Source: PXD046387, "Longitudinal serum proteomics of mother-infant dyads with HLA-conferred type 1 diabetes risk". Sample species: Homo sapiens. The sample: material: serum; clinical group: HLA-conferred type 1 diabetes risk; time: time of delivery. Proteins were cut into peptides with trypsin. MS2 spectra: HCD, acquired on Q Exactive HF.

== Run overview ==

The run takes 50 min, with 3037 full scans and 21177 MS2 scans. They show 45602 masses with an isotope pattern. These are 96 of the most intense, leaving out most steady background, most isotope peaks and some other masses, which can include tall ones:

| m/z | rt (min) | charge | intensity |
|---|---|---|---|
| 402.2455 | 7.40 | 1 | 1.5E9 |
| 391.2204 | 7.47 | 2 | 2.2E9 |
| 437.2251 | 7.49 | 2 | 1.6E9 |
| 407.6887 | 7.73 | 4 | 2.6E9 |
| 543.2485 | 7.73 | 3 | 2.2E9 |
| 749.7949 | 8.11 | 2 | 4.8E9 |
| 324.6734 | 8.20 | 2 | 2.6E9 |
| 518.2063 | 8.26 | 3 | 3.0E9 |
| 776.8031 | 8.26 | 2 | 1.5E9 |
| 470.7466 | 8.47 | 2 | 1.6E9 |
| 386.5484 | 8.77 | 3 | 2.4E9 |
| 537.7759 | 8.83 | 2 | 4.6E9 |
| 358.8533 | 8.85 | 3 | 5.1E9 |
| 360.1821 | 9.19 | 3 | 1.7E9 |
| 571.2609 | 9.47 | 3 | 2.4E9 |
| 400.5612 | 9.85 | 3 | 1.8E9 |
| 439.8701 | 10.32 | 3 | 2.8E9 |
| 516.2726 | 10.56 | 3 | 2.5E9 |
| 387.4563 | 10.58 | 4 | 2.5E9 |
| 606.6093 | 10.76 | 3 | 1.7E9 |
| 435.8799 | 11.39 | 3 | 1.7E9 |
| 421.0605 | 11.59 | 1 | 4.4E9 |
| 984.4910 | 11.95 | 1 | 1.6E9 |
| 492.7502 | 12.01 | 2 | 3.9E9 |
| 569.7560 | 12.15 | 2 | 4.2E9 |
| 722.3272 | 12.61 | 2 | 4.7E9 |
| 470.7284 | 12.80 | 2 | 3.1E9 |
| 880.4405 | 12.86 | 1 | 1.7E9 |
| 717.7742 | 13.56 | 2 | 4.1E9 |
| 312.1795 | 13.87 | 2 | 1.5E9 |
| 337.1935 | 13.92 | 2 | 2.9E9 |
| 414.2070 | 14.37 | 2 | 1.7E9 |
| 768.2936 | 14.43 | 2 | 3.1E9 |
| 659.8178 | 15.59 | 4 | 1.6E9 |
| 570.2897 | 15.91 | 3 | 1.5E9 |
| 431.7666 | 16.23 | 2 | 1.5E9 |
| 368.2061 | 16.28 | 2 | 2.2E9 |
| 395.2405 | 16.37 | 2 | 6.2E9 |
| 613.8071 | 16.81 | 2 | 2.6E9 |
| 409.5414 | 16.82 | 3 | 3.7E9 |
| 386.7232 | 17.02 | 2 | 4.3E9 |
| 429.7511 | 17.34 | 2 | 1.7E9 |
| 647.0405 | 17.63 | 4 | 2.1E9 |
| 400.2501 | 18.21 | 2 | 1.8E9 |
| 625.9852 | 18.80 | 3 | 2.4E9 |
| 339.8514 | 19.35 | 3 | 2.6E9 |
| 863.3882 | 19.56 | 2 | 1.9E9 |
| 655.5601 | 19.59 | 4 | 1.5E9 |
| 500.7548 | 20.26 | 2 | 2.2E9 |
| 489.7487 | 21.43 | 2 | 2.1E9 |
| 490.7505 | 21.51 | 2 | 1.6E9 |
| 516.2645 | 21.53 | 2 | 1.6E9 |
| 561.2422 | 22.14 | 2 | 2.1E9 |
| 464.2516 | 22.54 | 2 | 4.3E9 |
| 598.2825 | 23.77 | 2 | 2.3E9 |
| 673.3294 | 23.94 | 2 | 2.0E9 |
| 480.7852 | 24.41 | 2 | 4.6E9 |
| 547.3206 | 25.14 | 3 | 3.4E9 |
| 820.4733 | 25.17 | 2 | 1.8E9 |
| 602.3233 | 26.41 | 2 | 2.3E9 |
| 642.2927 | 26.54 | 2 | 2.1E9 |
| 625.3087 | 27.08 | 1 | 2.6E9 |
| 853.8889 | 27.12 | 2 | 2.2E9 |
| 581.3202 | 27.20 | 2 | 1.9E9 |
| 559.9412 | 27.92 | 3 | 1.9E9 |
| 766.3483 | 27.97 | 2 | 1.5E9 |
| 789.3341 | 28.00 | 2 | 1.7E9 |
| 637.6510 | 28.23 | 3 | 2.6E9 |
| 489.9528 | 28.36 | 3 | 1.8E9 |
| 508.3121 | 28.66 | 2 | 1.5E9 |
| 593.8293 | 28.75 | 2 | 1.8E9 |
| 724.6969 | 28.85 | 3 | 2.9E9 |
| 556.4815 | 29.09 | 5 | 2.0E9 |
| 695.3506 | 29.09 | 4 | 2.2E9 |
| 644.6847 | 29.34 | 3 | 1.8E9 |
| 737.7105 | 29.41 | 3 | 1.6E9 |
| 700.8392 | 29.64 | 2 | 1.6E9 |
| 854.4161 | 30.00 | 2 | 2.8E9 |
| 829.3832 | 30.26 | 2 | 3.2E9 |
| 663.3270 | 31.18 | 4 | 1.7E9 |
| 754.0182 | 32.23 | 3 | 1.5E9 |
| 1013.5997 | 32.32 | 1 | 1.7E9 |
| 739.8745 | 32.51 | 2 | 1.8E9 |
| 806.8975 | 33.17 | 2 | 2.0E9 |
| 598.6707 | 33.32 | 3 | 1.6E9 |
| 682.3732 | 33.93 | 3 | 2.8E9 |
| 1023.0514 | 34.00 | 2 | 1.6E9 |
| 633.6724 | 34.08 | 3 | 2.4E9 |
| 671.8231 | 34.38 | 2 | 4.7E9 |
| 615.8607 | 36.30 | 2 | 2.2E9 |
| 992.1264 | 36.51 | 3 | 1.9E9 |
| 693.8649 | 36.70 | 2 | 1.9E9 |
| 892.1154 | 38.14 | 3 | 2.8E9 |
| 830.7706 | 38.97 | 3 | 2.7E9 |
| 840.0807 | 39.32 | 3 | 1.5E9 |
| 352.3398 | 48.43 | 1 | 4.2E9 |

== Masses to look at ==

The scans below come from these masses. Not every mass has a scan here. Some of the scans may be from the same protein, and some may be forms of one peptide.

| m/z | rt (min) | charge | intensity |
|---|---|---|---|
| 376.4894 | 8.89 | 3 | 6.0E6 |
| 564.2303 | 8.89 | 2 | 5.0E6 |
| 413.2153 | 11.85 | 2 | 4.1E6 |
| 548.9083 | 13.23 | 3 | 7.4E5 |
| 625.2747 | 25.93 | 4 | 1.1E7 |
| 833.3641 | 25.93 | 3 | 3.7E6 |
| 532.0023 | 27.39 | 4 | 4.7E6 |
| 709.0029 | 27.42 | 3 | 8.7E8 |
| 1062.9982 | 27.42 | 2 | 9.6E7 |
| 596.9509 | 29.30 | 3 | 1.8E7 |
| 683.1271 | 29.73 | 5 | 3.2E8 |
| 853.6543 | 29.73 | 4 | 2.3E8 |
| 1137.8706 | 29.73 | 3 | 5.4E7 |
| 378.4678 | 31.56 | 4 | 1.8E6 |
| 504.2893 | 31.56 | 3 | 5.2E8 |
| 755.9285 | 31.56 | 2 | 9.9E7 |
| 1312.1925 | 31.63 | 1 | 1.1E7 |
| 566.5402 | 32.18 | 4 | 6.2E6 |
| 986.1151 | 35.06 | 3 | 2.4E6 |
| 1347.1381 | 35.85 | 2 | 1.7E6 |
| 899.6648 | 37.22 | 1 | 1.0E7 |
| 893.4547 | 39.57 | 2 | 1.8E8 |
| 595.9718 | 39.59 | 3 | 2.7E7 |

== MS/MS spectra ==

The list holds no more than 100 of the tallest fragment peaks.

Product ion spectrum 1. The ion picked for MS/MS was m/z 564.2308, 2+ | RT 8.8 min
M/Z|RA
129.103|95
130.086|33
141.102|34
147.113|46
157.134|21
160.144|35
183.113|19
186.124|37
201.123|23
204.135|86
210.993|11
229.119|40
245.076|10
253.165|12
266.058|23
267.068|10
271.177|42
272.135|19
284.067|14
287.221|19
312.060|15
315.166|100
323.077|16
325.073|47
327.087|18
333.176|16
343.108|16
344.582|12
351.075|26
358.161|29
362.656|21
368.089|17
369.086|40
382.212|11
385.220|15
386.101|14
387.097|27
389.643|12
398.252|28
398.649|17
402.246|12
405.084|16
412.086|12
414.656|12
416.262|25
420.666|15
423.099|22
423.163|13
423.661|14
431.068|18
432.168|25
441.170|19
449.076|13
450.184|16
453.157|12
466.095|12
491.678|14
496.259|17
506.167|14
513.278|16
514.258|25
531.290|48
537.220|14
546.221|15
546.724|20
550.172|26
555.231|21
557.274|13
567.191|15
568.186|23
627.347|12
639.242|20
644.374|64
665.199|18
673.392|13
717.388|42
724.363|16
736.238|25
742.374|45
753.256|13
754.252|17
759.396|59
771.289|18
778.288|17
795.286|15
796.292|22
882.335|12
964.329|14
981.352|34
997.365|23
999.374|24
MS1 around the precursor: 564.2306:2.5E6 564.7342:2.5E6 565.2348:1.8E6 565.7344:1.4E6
Fragment matches:
  147.113 y1 +K
  204.135 y2 +G
  333.176 y3 +E
  229.119 b2 +LD
  358.161 b3 +E
  627.347 b5 +LR
  795.286 b6 +D[Cation:Fe]
  981.352 b8 +EG
  129.103 y1-H2O
  130.086 y1-NH3
  186.124 y2-H2O
  315.166 y3-H2O
  441.170 y7-H2O^2+
  964.329 b8-NH3
  201.123 a2
  555.231 precursor-H2O^2+
Assignment: LDELRDEGK, carrying an iron(III) ion in place of three protons (+52.911 Da) at an undetermined site (highly likely)
Source protein: Albumin (ALB, P02768)

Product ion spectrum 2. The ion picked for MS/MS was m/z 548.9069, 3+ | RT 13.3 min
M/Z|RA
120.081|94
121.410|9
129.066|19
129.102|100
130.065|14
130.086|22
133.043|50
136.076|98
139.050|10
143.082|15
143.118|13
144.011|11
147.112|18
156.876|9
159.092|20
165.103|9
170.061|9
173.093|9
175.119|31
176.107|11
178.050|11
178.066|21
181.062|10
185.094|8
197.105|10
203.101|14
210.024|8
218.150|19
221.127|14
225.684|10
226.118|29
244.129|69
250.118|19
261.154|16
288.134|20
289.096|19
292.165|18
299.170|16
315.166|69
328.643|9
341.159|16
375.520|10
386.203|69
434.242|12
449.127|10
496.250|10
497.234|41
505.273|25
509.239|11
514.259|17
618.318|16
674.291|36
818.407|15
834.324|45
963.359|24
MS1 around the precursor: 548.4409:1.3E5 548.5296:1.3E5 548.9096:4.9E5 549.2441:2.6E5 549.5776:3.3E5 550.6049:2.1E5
Fragment matches:
  147.112 y1 +K
  244.129 y2 +D[Dehydrated]
  315.166 y3 +A
  386.203 y4 +A
  514.259 y5 +Q
  674.291 y6 +C[Carbamidomethyl]
  834.324 y7 +C[Carbamidomethyl]
  963.359 y8 +E
  292.165 b2 +YK
  434.242 b4 +AA
  129.102 y1-H2O
  130.086 y1-NH3
  226.118 y2-H2O
  185.094 y4-NH3^2+
  496.250 y5-H2O
  497.234 y5-NH3
  328.643 y6-H2O^2+
  143.082 int(AA)
  289.096 int(C[Carbamidomethyl]Q)
  449.127 int(C[Carbamidomethyl]C[Carbamidomethyl]Q)
  120.081 immonium F
  133.043 immonium C(cam)
  136.076 immonium Y
Assignment: YKAAFTEC[Carbamidomethyl]C[Carbamidomethyl]QAAD[Dehydrated]K (highly likely)
Source protein: Albumin (ALB, P02768)

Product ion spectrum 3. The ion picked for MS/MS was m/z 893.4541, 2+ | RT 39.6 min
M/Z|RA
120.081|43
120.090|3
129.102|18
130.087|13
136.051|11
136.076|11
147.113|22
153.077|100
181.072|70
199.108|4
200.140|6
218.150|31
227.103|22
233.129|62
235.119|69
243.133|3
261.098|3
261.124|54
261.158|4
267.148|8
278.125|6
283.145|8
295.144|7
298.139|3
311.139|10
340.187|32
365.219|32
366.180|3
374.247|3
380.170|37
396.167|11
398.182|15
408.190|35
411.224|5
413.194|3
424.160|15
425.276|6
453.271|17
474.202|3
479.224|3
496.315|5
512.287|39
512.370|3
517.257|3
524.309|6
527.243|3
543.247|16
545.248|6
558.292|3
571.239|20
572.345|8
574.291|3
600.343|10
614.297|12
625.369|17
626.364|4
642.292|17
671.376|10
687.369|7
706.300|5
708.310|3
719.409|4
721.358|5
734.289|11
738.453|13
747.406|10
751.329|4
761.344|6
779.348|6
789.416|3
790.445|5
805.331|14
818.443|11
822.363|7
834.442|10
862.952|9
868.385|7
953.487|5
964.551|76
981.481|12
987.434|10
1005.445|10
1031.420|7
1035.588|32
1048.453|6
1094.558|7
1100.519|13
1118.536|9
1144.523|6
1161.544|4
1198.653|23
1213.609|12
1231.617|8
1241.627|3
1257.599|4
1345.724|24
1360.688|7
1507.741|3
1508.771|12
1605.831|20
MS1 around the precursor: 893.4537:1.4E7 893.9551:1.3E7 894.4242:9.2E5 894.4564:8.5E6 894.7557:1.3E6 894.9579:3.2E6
Fragment matches:
  147.113 y1 +K
  218.150 y2 +A
  365.219 y3 +F
  512.287 y4 +F
  625.369 y5 +L
  738.453 y6 +L
  964.551 y8 +PE
  1035.588 y9 +A
  1198.653 y10 +Y
  1345.724 y11 +F
  1508.771 y12 +Y
  1605.831 y13 +P
  181.072 b1 +[Carbamyl]-H
  278.125 b2 +P
  822.363 b6
  1048.453 b8 +PE
  1161.544 b9 +L
  129.102 y1-H2O
  130.087 y1-NH3
  200.140 y2-H2O
  153.077 a1
  413.194 a3
  199.108 int(PE-CO)
  227.103 int(PE)
  233.129 int(PY-CO)
  243.133 int(EL)
  261.124 int(PY)
  261.158 int(LF)
  267.148 int(FF-CO)
  283.145 int(YF-CO)
  295.144 int(FF)
  298.139 int(APE)
  311.139 int(YF)
  340.187 int(PEL)
  366.180 int(FFA)
  374.247 int(LLF)
  408.190 int(PYF)
  411.224 int(APEL)
  453.271 int(PELL)
  474.202 int(YFY)
  600.343 int(PELLF)
  642.292 int(PYFYA)
  747.406 int(PELLFF)
  120.081 immonium F
  136.076 immonium Y
Assignment: [Carbamyl]-HPYFYAPELLFFAK (highly likely)
Source protein: Albumin (ALB, P02768)

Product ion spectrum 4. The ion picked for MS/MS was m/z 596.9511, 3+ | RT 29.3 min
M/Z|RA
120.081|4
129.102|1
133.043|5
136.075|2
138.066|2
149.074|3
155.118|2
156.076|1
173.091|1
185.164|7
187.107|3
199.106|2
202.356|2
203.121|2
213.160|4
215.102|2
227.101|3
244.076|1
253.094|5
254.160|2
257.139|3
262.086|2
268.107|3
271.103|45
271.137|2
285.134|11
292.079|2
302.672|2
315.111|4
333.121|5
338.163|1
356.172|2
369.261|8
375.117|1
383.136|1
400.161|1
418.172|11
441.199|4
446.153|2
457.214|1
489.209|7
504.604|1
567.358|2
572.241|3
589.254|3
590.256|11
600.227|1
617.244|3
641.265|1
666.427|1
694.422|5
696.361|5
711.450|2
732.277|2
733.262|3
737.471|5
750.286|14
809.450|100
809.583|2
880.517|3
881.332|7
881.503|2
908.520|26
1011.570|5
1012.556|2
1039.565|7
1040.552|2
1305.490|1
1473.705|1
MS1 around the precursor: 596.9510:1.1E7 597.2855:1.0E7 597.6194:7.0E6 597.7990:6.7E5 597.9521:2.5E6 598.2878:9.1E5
Fragment matches:
  271.103 y2 +HD
  418.172 y3 +F
  489.209 y4 +A
  590.256 y5 +T
  750.286 y6 +C[Carbamidomethyl]
  881.332 y7 +M
  213.160 b2 +LV
  369.261 b3 +R
  694.422 b6 +PEV
  809.450 b7 +D
  908.520 b8 +V
  1039.565 b9 +M
  253.094 y2-H2O
  400.161 y3-H2O
  572.241 y5-H2O
  732.277 y6-H2O
  185.164 a2
  666.427 a6
  1011.570 a9
  173.091 int(TA)
  187.107 int(VD-CO)
  199.106 int(PE-CO)
  215.102 int(VD)
  227.101 int(PE)
  244.076 int(C[Carbamidomethyl]T-H2O)
  254.160 int(RP)
  257.139 int(FH-CO)
  262.086 int(C[Carbamidomethyl]T)
  285.134 int(FH)
  292.079 int(MC[Carbamidomethyl])
  315.111 int(C[Carbamidomethyl]TA-H2O)
  333.121 int(C[Carbamidomethyl]TA)
  356.172 int(AFH)
  441.199 int(PEVD)
  120.081 immonium F
  133.043 immonium C(cam)
Assignment: LVRPEVDVMC[Carbamidomethyl]TAFHD (almost certain)
Source protein: Albumin (ALB, P02768)

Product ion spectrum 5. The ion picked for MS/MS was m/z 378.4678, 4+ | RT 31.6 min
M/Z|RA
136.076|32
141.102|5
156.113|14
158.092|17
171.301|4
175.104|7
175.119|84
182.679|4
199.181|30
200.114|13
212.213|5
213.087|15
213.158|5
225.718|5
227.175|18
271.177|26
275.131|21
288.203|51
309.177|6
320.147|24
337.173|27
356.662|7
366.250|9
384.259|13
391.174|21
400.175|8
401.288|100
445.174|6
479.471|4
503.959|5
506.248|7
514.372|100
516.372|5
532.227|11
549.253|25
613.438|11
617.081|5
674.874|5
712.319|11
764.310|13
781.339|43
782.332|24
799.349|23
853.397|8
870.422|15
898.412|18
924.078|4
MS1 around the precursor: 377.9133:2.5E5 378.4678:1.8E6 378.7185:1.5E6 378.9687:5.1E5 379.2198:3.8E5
Fragment matches:
  175.119 y1 +R
  288.203 y2 +L
  401.288 y3 +L
  514.372 y4 +L
  613.438 y5 +V
  200.114 b1 +[Carbamyl]-R
  337.173 b2 +H
  549.253 b4 +PD
  275.131 b4^2+
  712.319 b5 +Y
  356.662 b5^2+
  799.349 b6 +S
  400.175 b6^2+
  898.412 b7 +V
  158.092 y1-NH3
  271.177 y2-NH3
  384.259 y3-NH3
  320.147 b2-NH3
  532.227 b4-NH3
  781.339 b6-H2O
  391.174 b6-H2O^2+
  309.177 a2
  870.422 a7
  199.181 int(LL-CO)
  213.087 int(PD)
  213.158 int(VL)
  227.175 int(LL)
  136.076 immonium Y
Assignment: [Carbamyl]-RHPDYSVVLLLR (highly likely)
Source protein: Albumin (ALB, P02768)

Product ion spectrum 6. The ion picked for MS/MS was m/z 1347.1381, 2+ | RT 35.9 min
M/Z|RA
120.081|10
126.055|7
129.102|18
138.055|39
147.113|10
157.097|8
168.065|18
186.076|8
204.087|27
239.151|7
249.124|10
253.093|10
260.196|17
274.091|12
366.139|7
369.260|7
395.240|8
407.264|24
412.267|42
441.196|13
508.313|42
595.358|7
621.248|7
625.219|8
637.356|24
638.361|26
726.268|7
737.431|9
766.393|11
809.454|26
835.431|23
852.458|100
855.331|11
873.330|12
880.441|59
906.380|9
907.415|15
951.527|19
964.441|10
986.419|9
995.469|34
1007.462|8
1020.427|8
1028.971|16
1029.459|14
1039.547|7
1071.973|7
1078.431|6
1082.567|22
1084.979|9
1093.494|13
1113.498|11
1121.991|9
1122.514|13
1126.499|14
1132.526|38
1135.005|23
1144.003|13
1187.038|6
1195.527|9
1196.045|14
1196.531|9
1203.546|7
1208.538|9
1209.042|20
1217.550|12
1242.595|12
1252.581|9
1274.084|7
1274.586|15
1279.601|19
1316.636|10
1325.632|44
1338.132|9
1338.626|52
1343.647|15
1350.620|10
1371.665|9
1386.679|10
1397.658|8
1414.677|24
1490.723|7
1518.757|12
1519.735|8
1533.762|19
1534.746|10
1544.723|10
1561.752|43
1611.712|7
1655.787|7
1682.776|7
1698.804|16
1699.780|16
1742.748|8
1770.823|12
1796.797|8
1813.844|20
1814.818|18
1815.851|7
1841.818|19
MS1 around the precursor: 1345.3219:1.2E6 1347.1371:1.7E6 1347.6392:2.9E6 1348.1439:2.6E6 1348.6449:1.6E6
Fragment matches:
  147.113 y1 +K
  260.196 y2 +L
  407.264 y3 +F
  508.313 y4 +T
  637.356 y5 +E
  766.393 y6 +E
  880.441 y7 +N
  995.469 y8 +D
  1132.526 y9 +H
  1279.601 y10 +F
  1350.620 y11 +A
  1611.712 y13 +C[Carbamidomethyl]T
  1742.748 y14 +M
  1841.818 y15 +V
  157.097 b1 +[Carbamyl]-L
  412.267 b3 +VR
  638.361 b5 +PE
  737.431 b6 +V
  852.458 b7 +D
  951.527 b8 +V
  1082.567 b9 +M
  1242.595 b10 +C[Carbamidomethyl]
  1343.647 b11 +T
  1414.677 b12 +A
  1561.752 b13 +F
  1698.804 b14 +H
  1813.844 b15 +D
  907.415 b15^2+
  964.441 b16^2+ +N
  1028.971 b17^2+ +E
  1093.494 b18^2+ +E
  1144.003 b19^2+ +T
  1217.550 b20^2+ +F
  1274.084 b21^2+ +L
  395.240 b3-NH3
  835.431 b7-NH3
  1325.632 b11-H2O
  1397.658 b12-NH3
  1544.723 b13-NH3
  1796.797 b15-NH3
  1084.979 b18-NH3^2+
  1135.005 b19-H2O^2+
  1208.538 b20-H2O^2+
  1209.042 b20-NH3^2+
  129.102 a1
  1386.679 a12
  1533.762 a13
  1338.132 precursor-H2O^2+
  1338.626 precursor-NH3^2+
  249.124 int(TF)
  253.093 int(HD)
  441.196 int(PEVD)
  120.081 immonium F
  1274.586 b21^2+ isotope
Assignment: [Carbamyl]-LVRPEVDVMC[Carbamidomethyl]TAFHDNEETFLK (more likely than not)
Source protein: Albumin (ALB, P02768), if the peptide is right

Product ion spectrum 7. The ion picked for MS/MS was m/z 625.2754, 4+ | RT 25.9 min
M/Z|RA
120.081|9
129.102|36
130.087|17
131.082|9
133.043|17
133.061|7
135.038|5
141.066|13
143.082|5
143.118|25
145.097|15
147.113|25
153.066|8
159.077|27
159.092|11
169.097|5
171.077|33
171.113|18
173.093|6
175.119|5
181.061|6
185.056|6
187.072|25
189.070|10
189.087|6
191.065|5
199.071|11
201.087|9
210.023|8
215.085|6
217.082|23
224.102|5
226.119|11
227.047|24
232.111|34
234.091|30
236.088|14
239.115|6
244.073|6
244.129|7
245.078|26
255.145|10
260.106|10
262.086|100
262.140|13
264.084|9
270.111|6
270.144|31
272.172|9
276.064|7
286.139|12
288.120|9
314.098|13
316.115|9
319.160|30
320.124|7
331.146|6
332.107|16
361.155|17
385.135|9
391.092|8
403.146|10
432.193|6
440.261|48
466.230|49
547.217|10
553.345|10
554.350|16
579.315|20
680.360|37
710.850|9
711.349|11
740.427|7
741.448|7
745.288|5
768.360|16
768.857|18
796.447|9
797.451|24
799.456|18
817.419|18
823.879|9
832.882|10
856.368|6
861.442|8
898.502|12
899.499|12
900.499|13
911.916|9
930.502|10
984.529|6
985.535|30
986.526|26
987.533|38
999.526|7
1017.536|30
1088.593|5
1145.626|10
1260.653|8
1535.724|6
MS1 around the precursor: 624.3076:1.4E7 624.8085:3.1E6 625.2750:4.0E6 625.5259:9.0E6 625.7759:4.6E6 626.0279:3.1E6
Fragment matches:
  147.113 y1 +K
  262.140 y2 +D
  319.160 y3 +G
  466.230 y4 +F
  579.315 y5 +L
  680.360 y6 +T
  817.419 y7 +H
  930.502 y8 +L
  1017.536 y9 +S
  1145.626 y10 +K
  1260.653 y11 +D
  710.850 y12^2+ +C[Carbamidomethyl]
  1535.724 y13 +N[Deamidated]
  768.360 y13^2+
  832.882 y14^2+ +E
  911.916 y16^2+ +SA
  262.086 b2 +TC[Carbamidomethyl]
  361.155 b3 +V
  432.193 b4 +A
  547.217 b5 +D
  129.102 y1-H2O
  130.087 y1-NH3
  244.129 y2-H2O
  999.526 y9-H2O
  823.879 y14-H2O^2+
  244.073 b2-H2O
  745.288 b7-H2O
  234.091 a2
  286.139 int(VAD)
  288.120 int(ESA)
  314.098 int(DES-H2O)
  316.115 int(ADE)
  320.124 int(FGD)
  331.146 int(C[Carbamidomethyl]VA)
  332.107 int(DES)
  391.092 int(N[Deamidated]C[Carbamidomethyl]D)
  403.146 int(ADES)
  120.081 immonium F
  133.043 immonium C(cam)
  711.349 y12^2+ isotope
  768.857 y13^2+ isotope
Assignment: TC[Carbamidomethyl]VADESAEN[Deamidated]C[Carbamidomethyl]DKSLHTLFGDK (almost certain)
Source protein: Albumin (ALB, P02768)

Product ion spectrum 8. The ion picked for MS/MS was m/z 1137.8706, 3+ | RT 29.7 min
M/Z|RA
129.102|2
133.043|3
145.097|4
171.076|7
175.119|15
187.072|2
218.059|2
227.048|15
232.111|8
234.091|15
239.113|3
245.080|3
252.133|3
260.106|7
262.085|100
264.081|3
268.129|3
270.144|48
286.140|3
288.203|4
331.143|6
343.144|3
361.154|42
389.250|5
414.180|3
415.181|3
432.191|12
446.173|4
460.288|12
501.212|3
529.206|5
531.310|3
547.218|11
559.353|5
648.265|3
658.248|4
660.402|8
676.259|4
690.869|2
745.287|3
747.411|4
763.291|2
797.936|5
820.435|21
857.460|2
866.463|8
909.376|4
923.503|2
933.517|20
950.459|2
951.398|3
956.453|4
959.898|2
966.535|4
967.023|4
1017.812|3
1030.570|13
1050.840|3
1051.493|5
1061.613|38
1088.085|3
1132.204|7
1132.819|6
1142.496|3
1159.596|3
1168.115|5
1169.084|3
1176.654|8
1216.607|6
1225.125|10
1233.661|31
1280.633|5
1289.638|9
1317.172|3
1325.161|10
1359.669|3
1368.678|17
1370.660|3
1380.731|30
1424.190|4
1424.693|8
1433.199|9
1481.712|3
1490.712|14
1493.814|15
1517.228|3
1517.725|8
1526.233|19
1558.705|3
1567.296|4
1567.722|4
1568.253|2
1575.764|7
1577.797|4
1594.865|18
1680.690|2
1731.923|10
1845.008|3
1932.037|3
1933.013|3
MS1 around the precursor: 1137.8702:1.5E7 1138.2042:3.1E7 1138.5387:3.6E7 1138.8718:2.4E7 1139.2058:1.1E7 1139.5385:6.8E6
Against scan 7, the neutral mass is about 913.52 Da heavier. Recurring here: that scan's b2, b3, b4 and b5. Moved by the same mass, divided by the ion's charge: that scan's y13^2+ to 1225.125 (y21^2+ here), y14^2+ to 1289.638 (y22^2+ here), y16^2+ to 1368.678 (y24^2+ here).
Fragment matches:
  175.119 y1 +R
  288.203 y2 +L
  389.250 y3 +T
  460.288 y4 +A
  559.353 y5 +V
  660.402 y6 +T
  820.435 y7 +C[Carbamidomethyl]
  933.517 y8 +L
  1061.613 y9 +K
  531.310 y9^2+
  1233.661 y11 +GD
  1380.731 y12 +F
  690.869 y12^2+
  1493.814 y13 +L
  747.411 y13^2+
  1594.865 y14 +T
  797.936 y14^2+
  1731.923 y15 +H
  866.463 y15^2+
  1845.008 y16 +L
  1932.037 y17 +S
  1030.570 y18^2+ +K
  1088.085 y19^2+ +D
  1225.125 y21^2+ +NC[Carbamidomethyl]
  1289.638 y22^2+ +E
  1325.161 y23^2+ +A
  1368.678 y24^2+ +S
  1433.199 y25^2+ +E
  1490.712 y26^2+ +D
  1526.233 y27^2+ +A
  1575.764 y28^2+ +V
  1050.840 y28^3+
  262.085 b2 +TC[Carbamidomethyl]
  361.154 b3 +V
  432.191 b4 +A
  547.218 b5 +D
  676.259 b6 +E
  763.291 b7 +S
  1680.690 b15
  909.376 b16^2+ +H
  959.898 b17^2+ +T
  857.460 y15-H2O^2+
  1216.607 y21-NH3^2+
  1280.633 y22-H2O^2+
  1359.669 y24-H2O^2+
  1424.190 y25-H2O^2+
  1424.693 y25-NH3^2+
  1481.712 y26-H2O^2+
  1517.228 y27-H2O^2+
  1517.725 y27-NH3^2+
  343.144 b3-H2O
  414.180 b4-H2O
  529.206 b5-H2O
  658.248 b6-H2O
  745.287 b7-H2O
  234.091 a2
  648.265 a6
  1132.204 precursor-NH3^3+
  187.072 int(AD)
  232.111 int(C[Carbamidomethyl]V-CO)
  239.113 int(HT)
  260.106 int(C[Carbamidomethyl]V)
  286.140 int(VAD)
  331.143 int(C[Carbamidomethyl]VA)
  415.181 int(VADE)
  446.173 int(C[Carbamidomethyl]VAD)
  133.043 immonium C(cam)
Assignment: TC[Carbamidomethyl]VADESAENC[Carbamidomethyl]DKSLHTLFGDKLC[Carbamidomethyl]TVATLR (almost certain)
Source protein: Albumin (ALB, P02768)

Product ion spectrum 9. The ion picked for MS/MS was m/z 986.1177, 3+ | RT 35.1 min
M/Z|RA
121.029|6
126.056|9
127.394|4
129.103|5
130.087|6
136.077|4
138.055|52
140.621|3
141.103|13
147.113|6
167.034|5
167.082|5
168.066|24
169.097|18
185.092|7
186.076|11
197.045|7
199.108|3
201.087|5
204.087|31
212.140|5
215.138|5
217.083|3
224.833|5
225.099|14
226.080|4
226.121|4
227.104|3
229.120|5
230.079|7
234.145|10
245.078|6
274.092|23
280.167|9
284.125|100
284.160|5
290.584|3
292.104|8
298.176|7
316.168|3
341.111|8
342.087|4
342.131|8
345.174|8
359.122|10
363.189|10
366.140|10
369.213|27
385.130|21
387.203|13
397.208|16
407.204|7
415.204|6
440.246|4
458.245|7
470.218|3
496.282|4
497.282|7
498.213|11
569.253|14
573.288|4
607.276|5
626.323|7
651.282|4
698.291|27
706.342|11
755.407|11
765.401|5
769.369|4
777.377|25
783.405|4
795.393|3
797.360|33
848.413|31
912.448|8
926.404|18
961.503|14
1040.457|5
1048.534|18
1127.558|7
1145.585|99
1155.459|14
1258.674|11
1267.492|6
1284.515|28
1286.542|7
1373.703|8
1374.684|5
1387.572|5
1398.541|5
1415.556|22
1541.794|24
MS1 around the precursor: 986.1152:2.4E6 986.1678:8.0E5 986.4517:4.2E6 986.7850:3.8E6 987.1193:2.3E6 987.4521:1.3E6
Fragment matches:
  147.113 y1 +K
  234.145 y2 +S
  363.189 y3 +E
  706.342 y6 +D[Dehydrated]FV
  777.377 y7 +A
  848.413 y8 +A
  961.503 y9 +L
  1048.534 y10 +S
  1145.585 y11 +P
  573.288 y11^2+
  1258.674 y12 +L
  1373.703 y13 +D
  1541.794 y15 +PA
  225.099 b2 +SH
  385.130 b3 +C[Carbamidomethyl]
  498.213 b4 +I
  569.253 b5 +A
  698.291 b6 +E
  797.360 b7 +V
  926.404 b8 +E
  1040.457 b9 +N
  1155.459 b10 +D
  1284.515 b11 +E
  1415.556 b12 +M
  129.103 y1-H2O
  130.087 y1-NH3
  345.174 y3-H2O
  1127.558 y11-H2O
  1267.492 b11-NH3
  1398.541 b12-NH3
  470.218 a4
  769.369 a7
  1387.572 a12
  141.103 int(PA-CO)
  167.082 int(PS-H2O)
  169.097 int(PA)
  185.092 int(PS)
  201.087 int(AE)
  217.083 int(ES)
  229.120 int(EV)
  230.079 int(ND)
  245.078 int(DE)
  280.167 int(LPS-H2O)
  284.125 int(PAD)
  298.176 int(LPS)
  341.111 int(END-H2O)
  359.122 int(END)
  369.213 int(PSLA)
  397.208 int(PADL)
Assignment: SHC[Carbamidomethyl]IAEVENDEMPADLPSLAAD[Dehydrated]FVESK (highly likely)
Source protein: Albumin (ALB, P02768)

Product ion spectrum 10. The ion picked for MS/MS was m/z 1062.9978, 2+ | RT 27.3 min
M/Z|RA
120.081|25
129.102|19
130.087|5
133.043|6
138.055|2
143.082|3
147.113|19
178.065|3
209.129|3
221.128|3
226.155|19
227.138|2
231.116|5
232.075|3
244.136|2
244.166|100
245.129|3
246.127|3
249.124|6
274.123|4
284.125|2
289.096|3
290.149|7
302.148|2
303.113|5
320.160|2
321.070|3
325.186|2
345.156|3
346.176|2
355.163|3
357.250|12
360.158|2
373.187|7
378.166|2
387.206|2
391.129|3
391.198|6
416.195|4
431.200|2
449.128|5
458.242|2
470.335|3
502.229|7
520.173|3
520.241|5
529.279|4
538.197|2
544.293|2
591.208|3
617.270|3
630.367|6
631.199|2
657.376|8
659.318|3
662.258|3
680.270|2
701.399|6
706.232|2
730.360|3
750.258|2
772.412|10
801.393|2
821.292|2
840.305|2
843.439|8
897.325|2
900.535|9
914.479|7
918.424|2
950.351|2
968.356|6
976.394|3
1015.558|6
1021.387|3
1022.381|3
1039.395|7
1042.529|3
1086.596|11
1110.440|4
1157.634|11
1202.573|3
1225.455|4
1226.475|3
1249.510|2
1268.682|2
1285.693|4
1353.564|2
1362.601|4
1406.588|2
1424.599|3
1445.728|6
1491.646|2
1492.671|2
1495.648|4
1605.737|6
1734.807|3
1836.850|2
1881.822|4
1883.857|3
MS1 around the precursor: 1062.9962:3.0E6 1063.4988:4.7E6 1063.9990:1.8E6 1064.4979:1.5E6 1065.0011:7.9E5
Fragment matches:
  147.113 y1 +K
  244.166 y2 +P
  357.250 y3 +L
  470.335 y4 +L
  630.367 y5 +C[Carbamidomethyl]
  701.399 y6 +A
  900.535 y8 +KA
  1015.558 y9 +D
  1086.596 y10 +A
  1157.634 y11 +A
  1285.693 y12 +Q
  1445.728 y13 +C[Carbamidomethyl]
  1605.737 y14 +C[Carbamidomethyl]
  1734.807 y15 +E
  918.424 y16^2+ +T
  143.082 b2 +AA
  290.149 b3 +F
  391.198 b4 +T
  520.241 b5 +E
  680.270 b6 +C[Carbamidomethyl]
  840.305 b7 +C[Carbamidomethyl]
  968.356 b8 +Q
  1039.395 b9 +A
  1110.440 b10 +A
  1225.455 b11 +D
  1353.564 b12 +K
  1424.599 b13 +A
  1495.648 b14 +A
  1881.822 b17 +C[Carbamidomethyl]LL
  129.102 y1-H2O
  130.087 y1-NH3
  226.155 y2-H2O
  227.138 y2-NH3
  1268.682 y12-NH3
  373.187 b4-H2O
  502.229 b5-H2O
  662.258 b6-H2O
  950.351 b8-H2O
  1021.387 b9-H2O
  1022.381 b9-NH3
  1406.588 b13-H2O
  221.128 int(FT-CO)
  232.075 int(AC[Carbamidomethyl])
  246.127 int(C[Carbamidomethyl]L-CO)
  249.124 int(FT)
  274.123 int(C[Carbamidomethyl]L)
  289.096 int(C[Carbamidomethyl]Q)
  302.148 int(AFT-H2O)
  303.113 int(AAC[Carbamidomethyl])
  320.160 int(AFT)
  321.070 int(C[Carbamidomethyl]C[Carbamidomethyl])
  345.156 int(AC[Carbamidomethyl]L)
  360.158 int(FTE-H2O)
  378.166 int(FTE)
  387.206 int(C[Carbamidomethyl]LL)
  391.129 int(TEC[Carbamidomethyl])
  416.195 int(AAC[Carbamidomethyl]L)
  449.128 int(C[Carbamidomethyl]C[Carbamidomethyl]Q)
  458.242 int(AC[Carbamidomethyl]LL)
  538.197 int(FTEC[Carbamidomethyl])
  120.081 immonium F
  133.043 immonium C(cam)
Assignment: AAFTEC[Carbamidomethyl]C[Carbamidomethyl]QAADKAAC[Carbamidomethyl]LLPK (almost certain)
Source protein: Albumin (ALB, P02768)

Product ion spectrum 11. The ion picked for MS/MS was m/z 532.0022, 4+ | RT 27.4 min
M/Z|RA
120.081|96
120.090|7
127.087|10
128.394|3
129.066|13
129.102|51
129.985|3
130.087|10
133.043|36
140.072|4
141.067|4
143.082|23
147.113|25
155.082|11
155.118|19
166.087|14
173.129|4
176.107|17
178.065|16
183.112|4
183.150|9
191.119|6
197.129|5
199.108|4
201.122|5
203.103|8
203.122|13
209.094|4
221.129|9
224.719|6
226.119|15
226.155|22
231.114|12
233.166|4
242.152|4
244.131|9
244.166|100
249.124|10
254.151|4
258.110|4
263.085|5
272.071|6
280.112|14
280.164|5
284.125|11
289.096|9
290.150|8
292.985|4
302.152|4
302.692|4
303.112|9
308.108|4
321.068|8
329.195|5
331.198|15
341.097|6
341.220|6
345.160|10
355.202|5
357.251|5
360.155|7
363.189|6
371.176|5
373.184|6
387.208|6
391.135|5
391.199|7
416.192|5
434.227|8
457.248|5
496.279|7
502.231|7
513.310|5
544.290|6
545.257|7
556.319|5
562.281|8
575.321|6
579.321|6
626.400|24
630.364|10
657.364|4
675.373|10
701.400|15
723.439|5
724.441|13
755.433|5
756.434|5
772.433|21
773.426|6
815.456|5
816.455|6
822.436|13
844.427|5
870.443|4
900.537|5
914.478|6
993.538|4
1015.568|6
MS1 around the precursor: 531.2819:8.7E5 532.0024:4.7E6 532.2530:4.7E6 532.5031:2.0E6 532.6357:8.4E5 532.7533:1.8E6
The same neutral mass as scan 10, in a different charge state and at about the same time. Recurring here: scan 10's b4, y1, y2, y3, y5, y6, y8 and y9.
Fragment matches:
  147.113 y1 +K
  244.166 y2 +P
  357.251 y3 +L
  630.364 y5 +C[Carbamidomethyl]L
  701.400 y6 +A
  772.433 y7 +A
  900.537 y8 +K
  1015.568 y9 +D
  579.321 y11^2+ +AA
  143.082 b2 +AA
  290.150 b3 +F
  391.199 b4 +T
  129.102 y1-H2O
  130.087 y1-NH3
  226.155 y2-H2O
  373.184 b4-H2O
  502.231 b5-H2O
  258.110 int(AAD)
  303.112 int(AAC[Carbamidomethyl])
  345.160 int(AC[Carbamidomethyl]L)
  387.208 int(C[Carbamidomethyl]LL)
  120.081 immonium F
  133.043 immonium C(cam)
Assignment: AAFTEC[Carbamidomethyl]C[Carbamidomethyl]QAADKAAC[Carbamidomethyl]LLPK (almost certain)
Source protein: Albumin (ALB, P02768)

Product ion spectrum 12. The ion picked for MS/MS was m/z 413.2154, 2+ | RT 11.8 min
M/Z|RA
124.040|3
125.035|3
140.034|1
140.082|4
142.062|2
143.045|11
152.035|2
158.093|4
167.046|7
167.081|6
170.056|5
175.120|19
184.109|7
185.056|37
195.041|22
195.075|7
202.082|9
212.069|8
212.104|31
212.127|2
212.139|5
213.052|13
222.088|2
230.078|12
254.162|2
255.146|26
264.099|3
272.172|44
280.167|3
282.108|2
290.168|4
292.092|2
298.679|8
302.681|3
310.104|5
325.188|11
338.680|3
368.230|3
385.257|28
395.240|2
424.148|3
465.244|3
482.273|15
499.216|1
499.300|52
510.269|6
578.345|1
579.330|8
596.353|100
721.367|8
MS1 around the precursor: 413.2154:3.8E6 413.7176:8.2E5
Fragment matches:
  175.120 y1 +R
  272.172 y2 +P
  385.257 y3 +L
  499.300 y4 +N
  596.353 y5 +P
  298.679 y5^2+
  230.078 b2 +DN
  158.093 y1-NH3
  254.162 y2-H2O
  255.146 y2-NH3
  368.230 y3-NH3
  482.273 y4-NH3
  579.330 y5-NH3
  290.168 y5-NH3^2+
  212.069 b2-H2O
  213.052 b2-NH3
  310.104 b3-NH3
  424.148 b4-NH3
  202.082 a2
  184.109 int(NP-CO)
  212.104 int(NP)
  325.188 int(PNL)
Assignment: DNPNLPR (almost certain)
Source protein: Albumin (ALB, P02768)

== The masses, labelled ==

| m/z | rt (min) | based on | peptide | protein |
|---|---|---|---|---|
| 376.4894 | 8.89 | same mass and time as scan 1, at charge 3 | LDELRDEGK, carrying an iron(III) ion in place of three protons (+52.911 Da) at an undetermined site | ALB |
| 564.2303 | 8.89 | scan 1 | LDELRDEGK + an iron(III) ion in place of three protons (+52.911 Da) (site open) | ALB |
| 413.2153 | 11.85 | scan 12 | DNPNLPR | ALB |
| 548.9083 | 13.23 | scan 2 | YKAAFTEC[Carbamidomethyl]C[Carbamidomethyl]QAAD[Dehydrated]K | ALB |
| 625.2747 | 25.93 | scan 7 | TC[Carbamidomethyl]VADESAEN[Deamidated]C[Carbamidomethyl]DKSLHTLFGDK | ALB |
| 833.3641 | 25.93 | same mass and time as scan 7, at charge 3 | TC[Carbamidomethyl]VADESAEN[Deamidated]C[Carbamidomethyl]DKSLHTLFGDK | ALB |
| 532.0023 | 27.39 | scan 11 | AAFTEC[Carbamidomethyl]C[Carbamidomethyl]QAADKAAC[Carbamidomethyl]LLPK | ALB |
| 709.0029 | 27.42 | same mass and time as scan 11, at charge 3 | AAFTEC[Carbamidomethyl]C[Carbamidomethyl]QAADKAAC[Carbamidomethyl]LLPK | ALB |
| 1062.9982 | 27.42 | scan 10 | AAFTEC[Carbamidomethyl]C[Carbamidomethyl]QAADKAAC[Carbamidomethyl]LLPK | ALB |
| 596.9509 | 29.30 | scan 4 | LVRPEVDVMC[Carbamidomethyl]TAFHD | ALB |
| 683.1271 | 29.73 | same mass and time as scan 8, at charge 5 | TC[Carbamidomethyl]VADESAENC[Carbamidomethyl]DKSLHTLFGDKLC[Carbamidomethyl]TVATLR | ALB |
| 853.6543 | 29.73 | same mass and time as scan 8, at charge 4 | TC[Carbamidomethyl]VADESAENC[Carbamidomethyl]DKSLHTLFGDKLC[Carbamidomethyl]TVATLR | ALB |
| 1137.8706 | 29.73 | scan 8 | TC[Carbamidomethyl]VADESAENC[Carbamidomethyl]DKSLHTLFGDKLC[Carbamidomethyl]TVATLR | ALB |
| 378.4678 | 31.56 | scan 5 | [Carbamyl]-RHPDYSVVLLLR | ALB |
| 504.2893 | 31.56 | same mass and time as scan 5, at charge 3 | [Carbamyl]-RHPDYSVVLLLR | ALB |
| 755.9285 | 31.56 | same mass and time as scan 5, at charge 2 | [Carbamyl]-RHPDYSVVLLLR | ALB |
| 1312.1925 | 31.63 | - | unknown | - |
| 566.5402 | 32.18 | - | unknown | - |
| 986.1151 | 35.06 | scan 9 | SHC[Carbamidomethyl]IAEVENDEMPADLPSLAAD[Dehydrated]FVESK | ALB |
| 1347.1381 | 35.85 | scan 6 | [Carbamyl]-LVRPEVDVMC[Carbamidomethyl]TAFHDNEETFLK (uncertain) | ALB, if the peptide is right |
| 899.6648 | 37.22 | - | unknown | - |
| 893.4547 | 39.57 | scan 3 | [Carbamyl]-HPYFYAPELLFFAK | ALB |
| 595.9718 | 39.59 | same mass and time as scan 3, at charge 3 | [Carbamyl]-HPYFYAPELLFFAK | ALB |

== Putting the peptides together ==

- Scans 1, 2, 3, 4, 5, 7, 8, 9, 10, 11 and 12: 10 peptides of Albumin (ALB, P02768). These scans cover residues 76-105, 132-153, 170-183, 185-214, 311-337 and 361-372 of its 609 residues. Scan 6 may belong here too.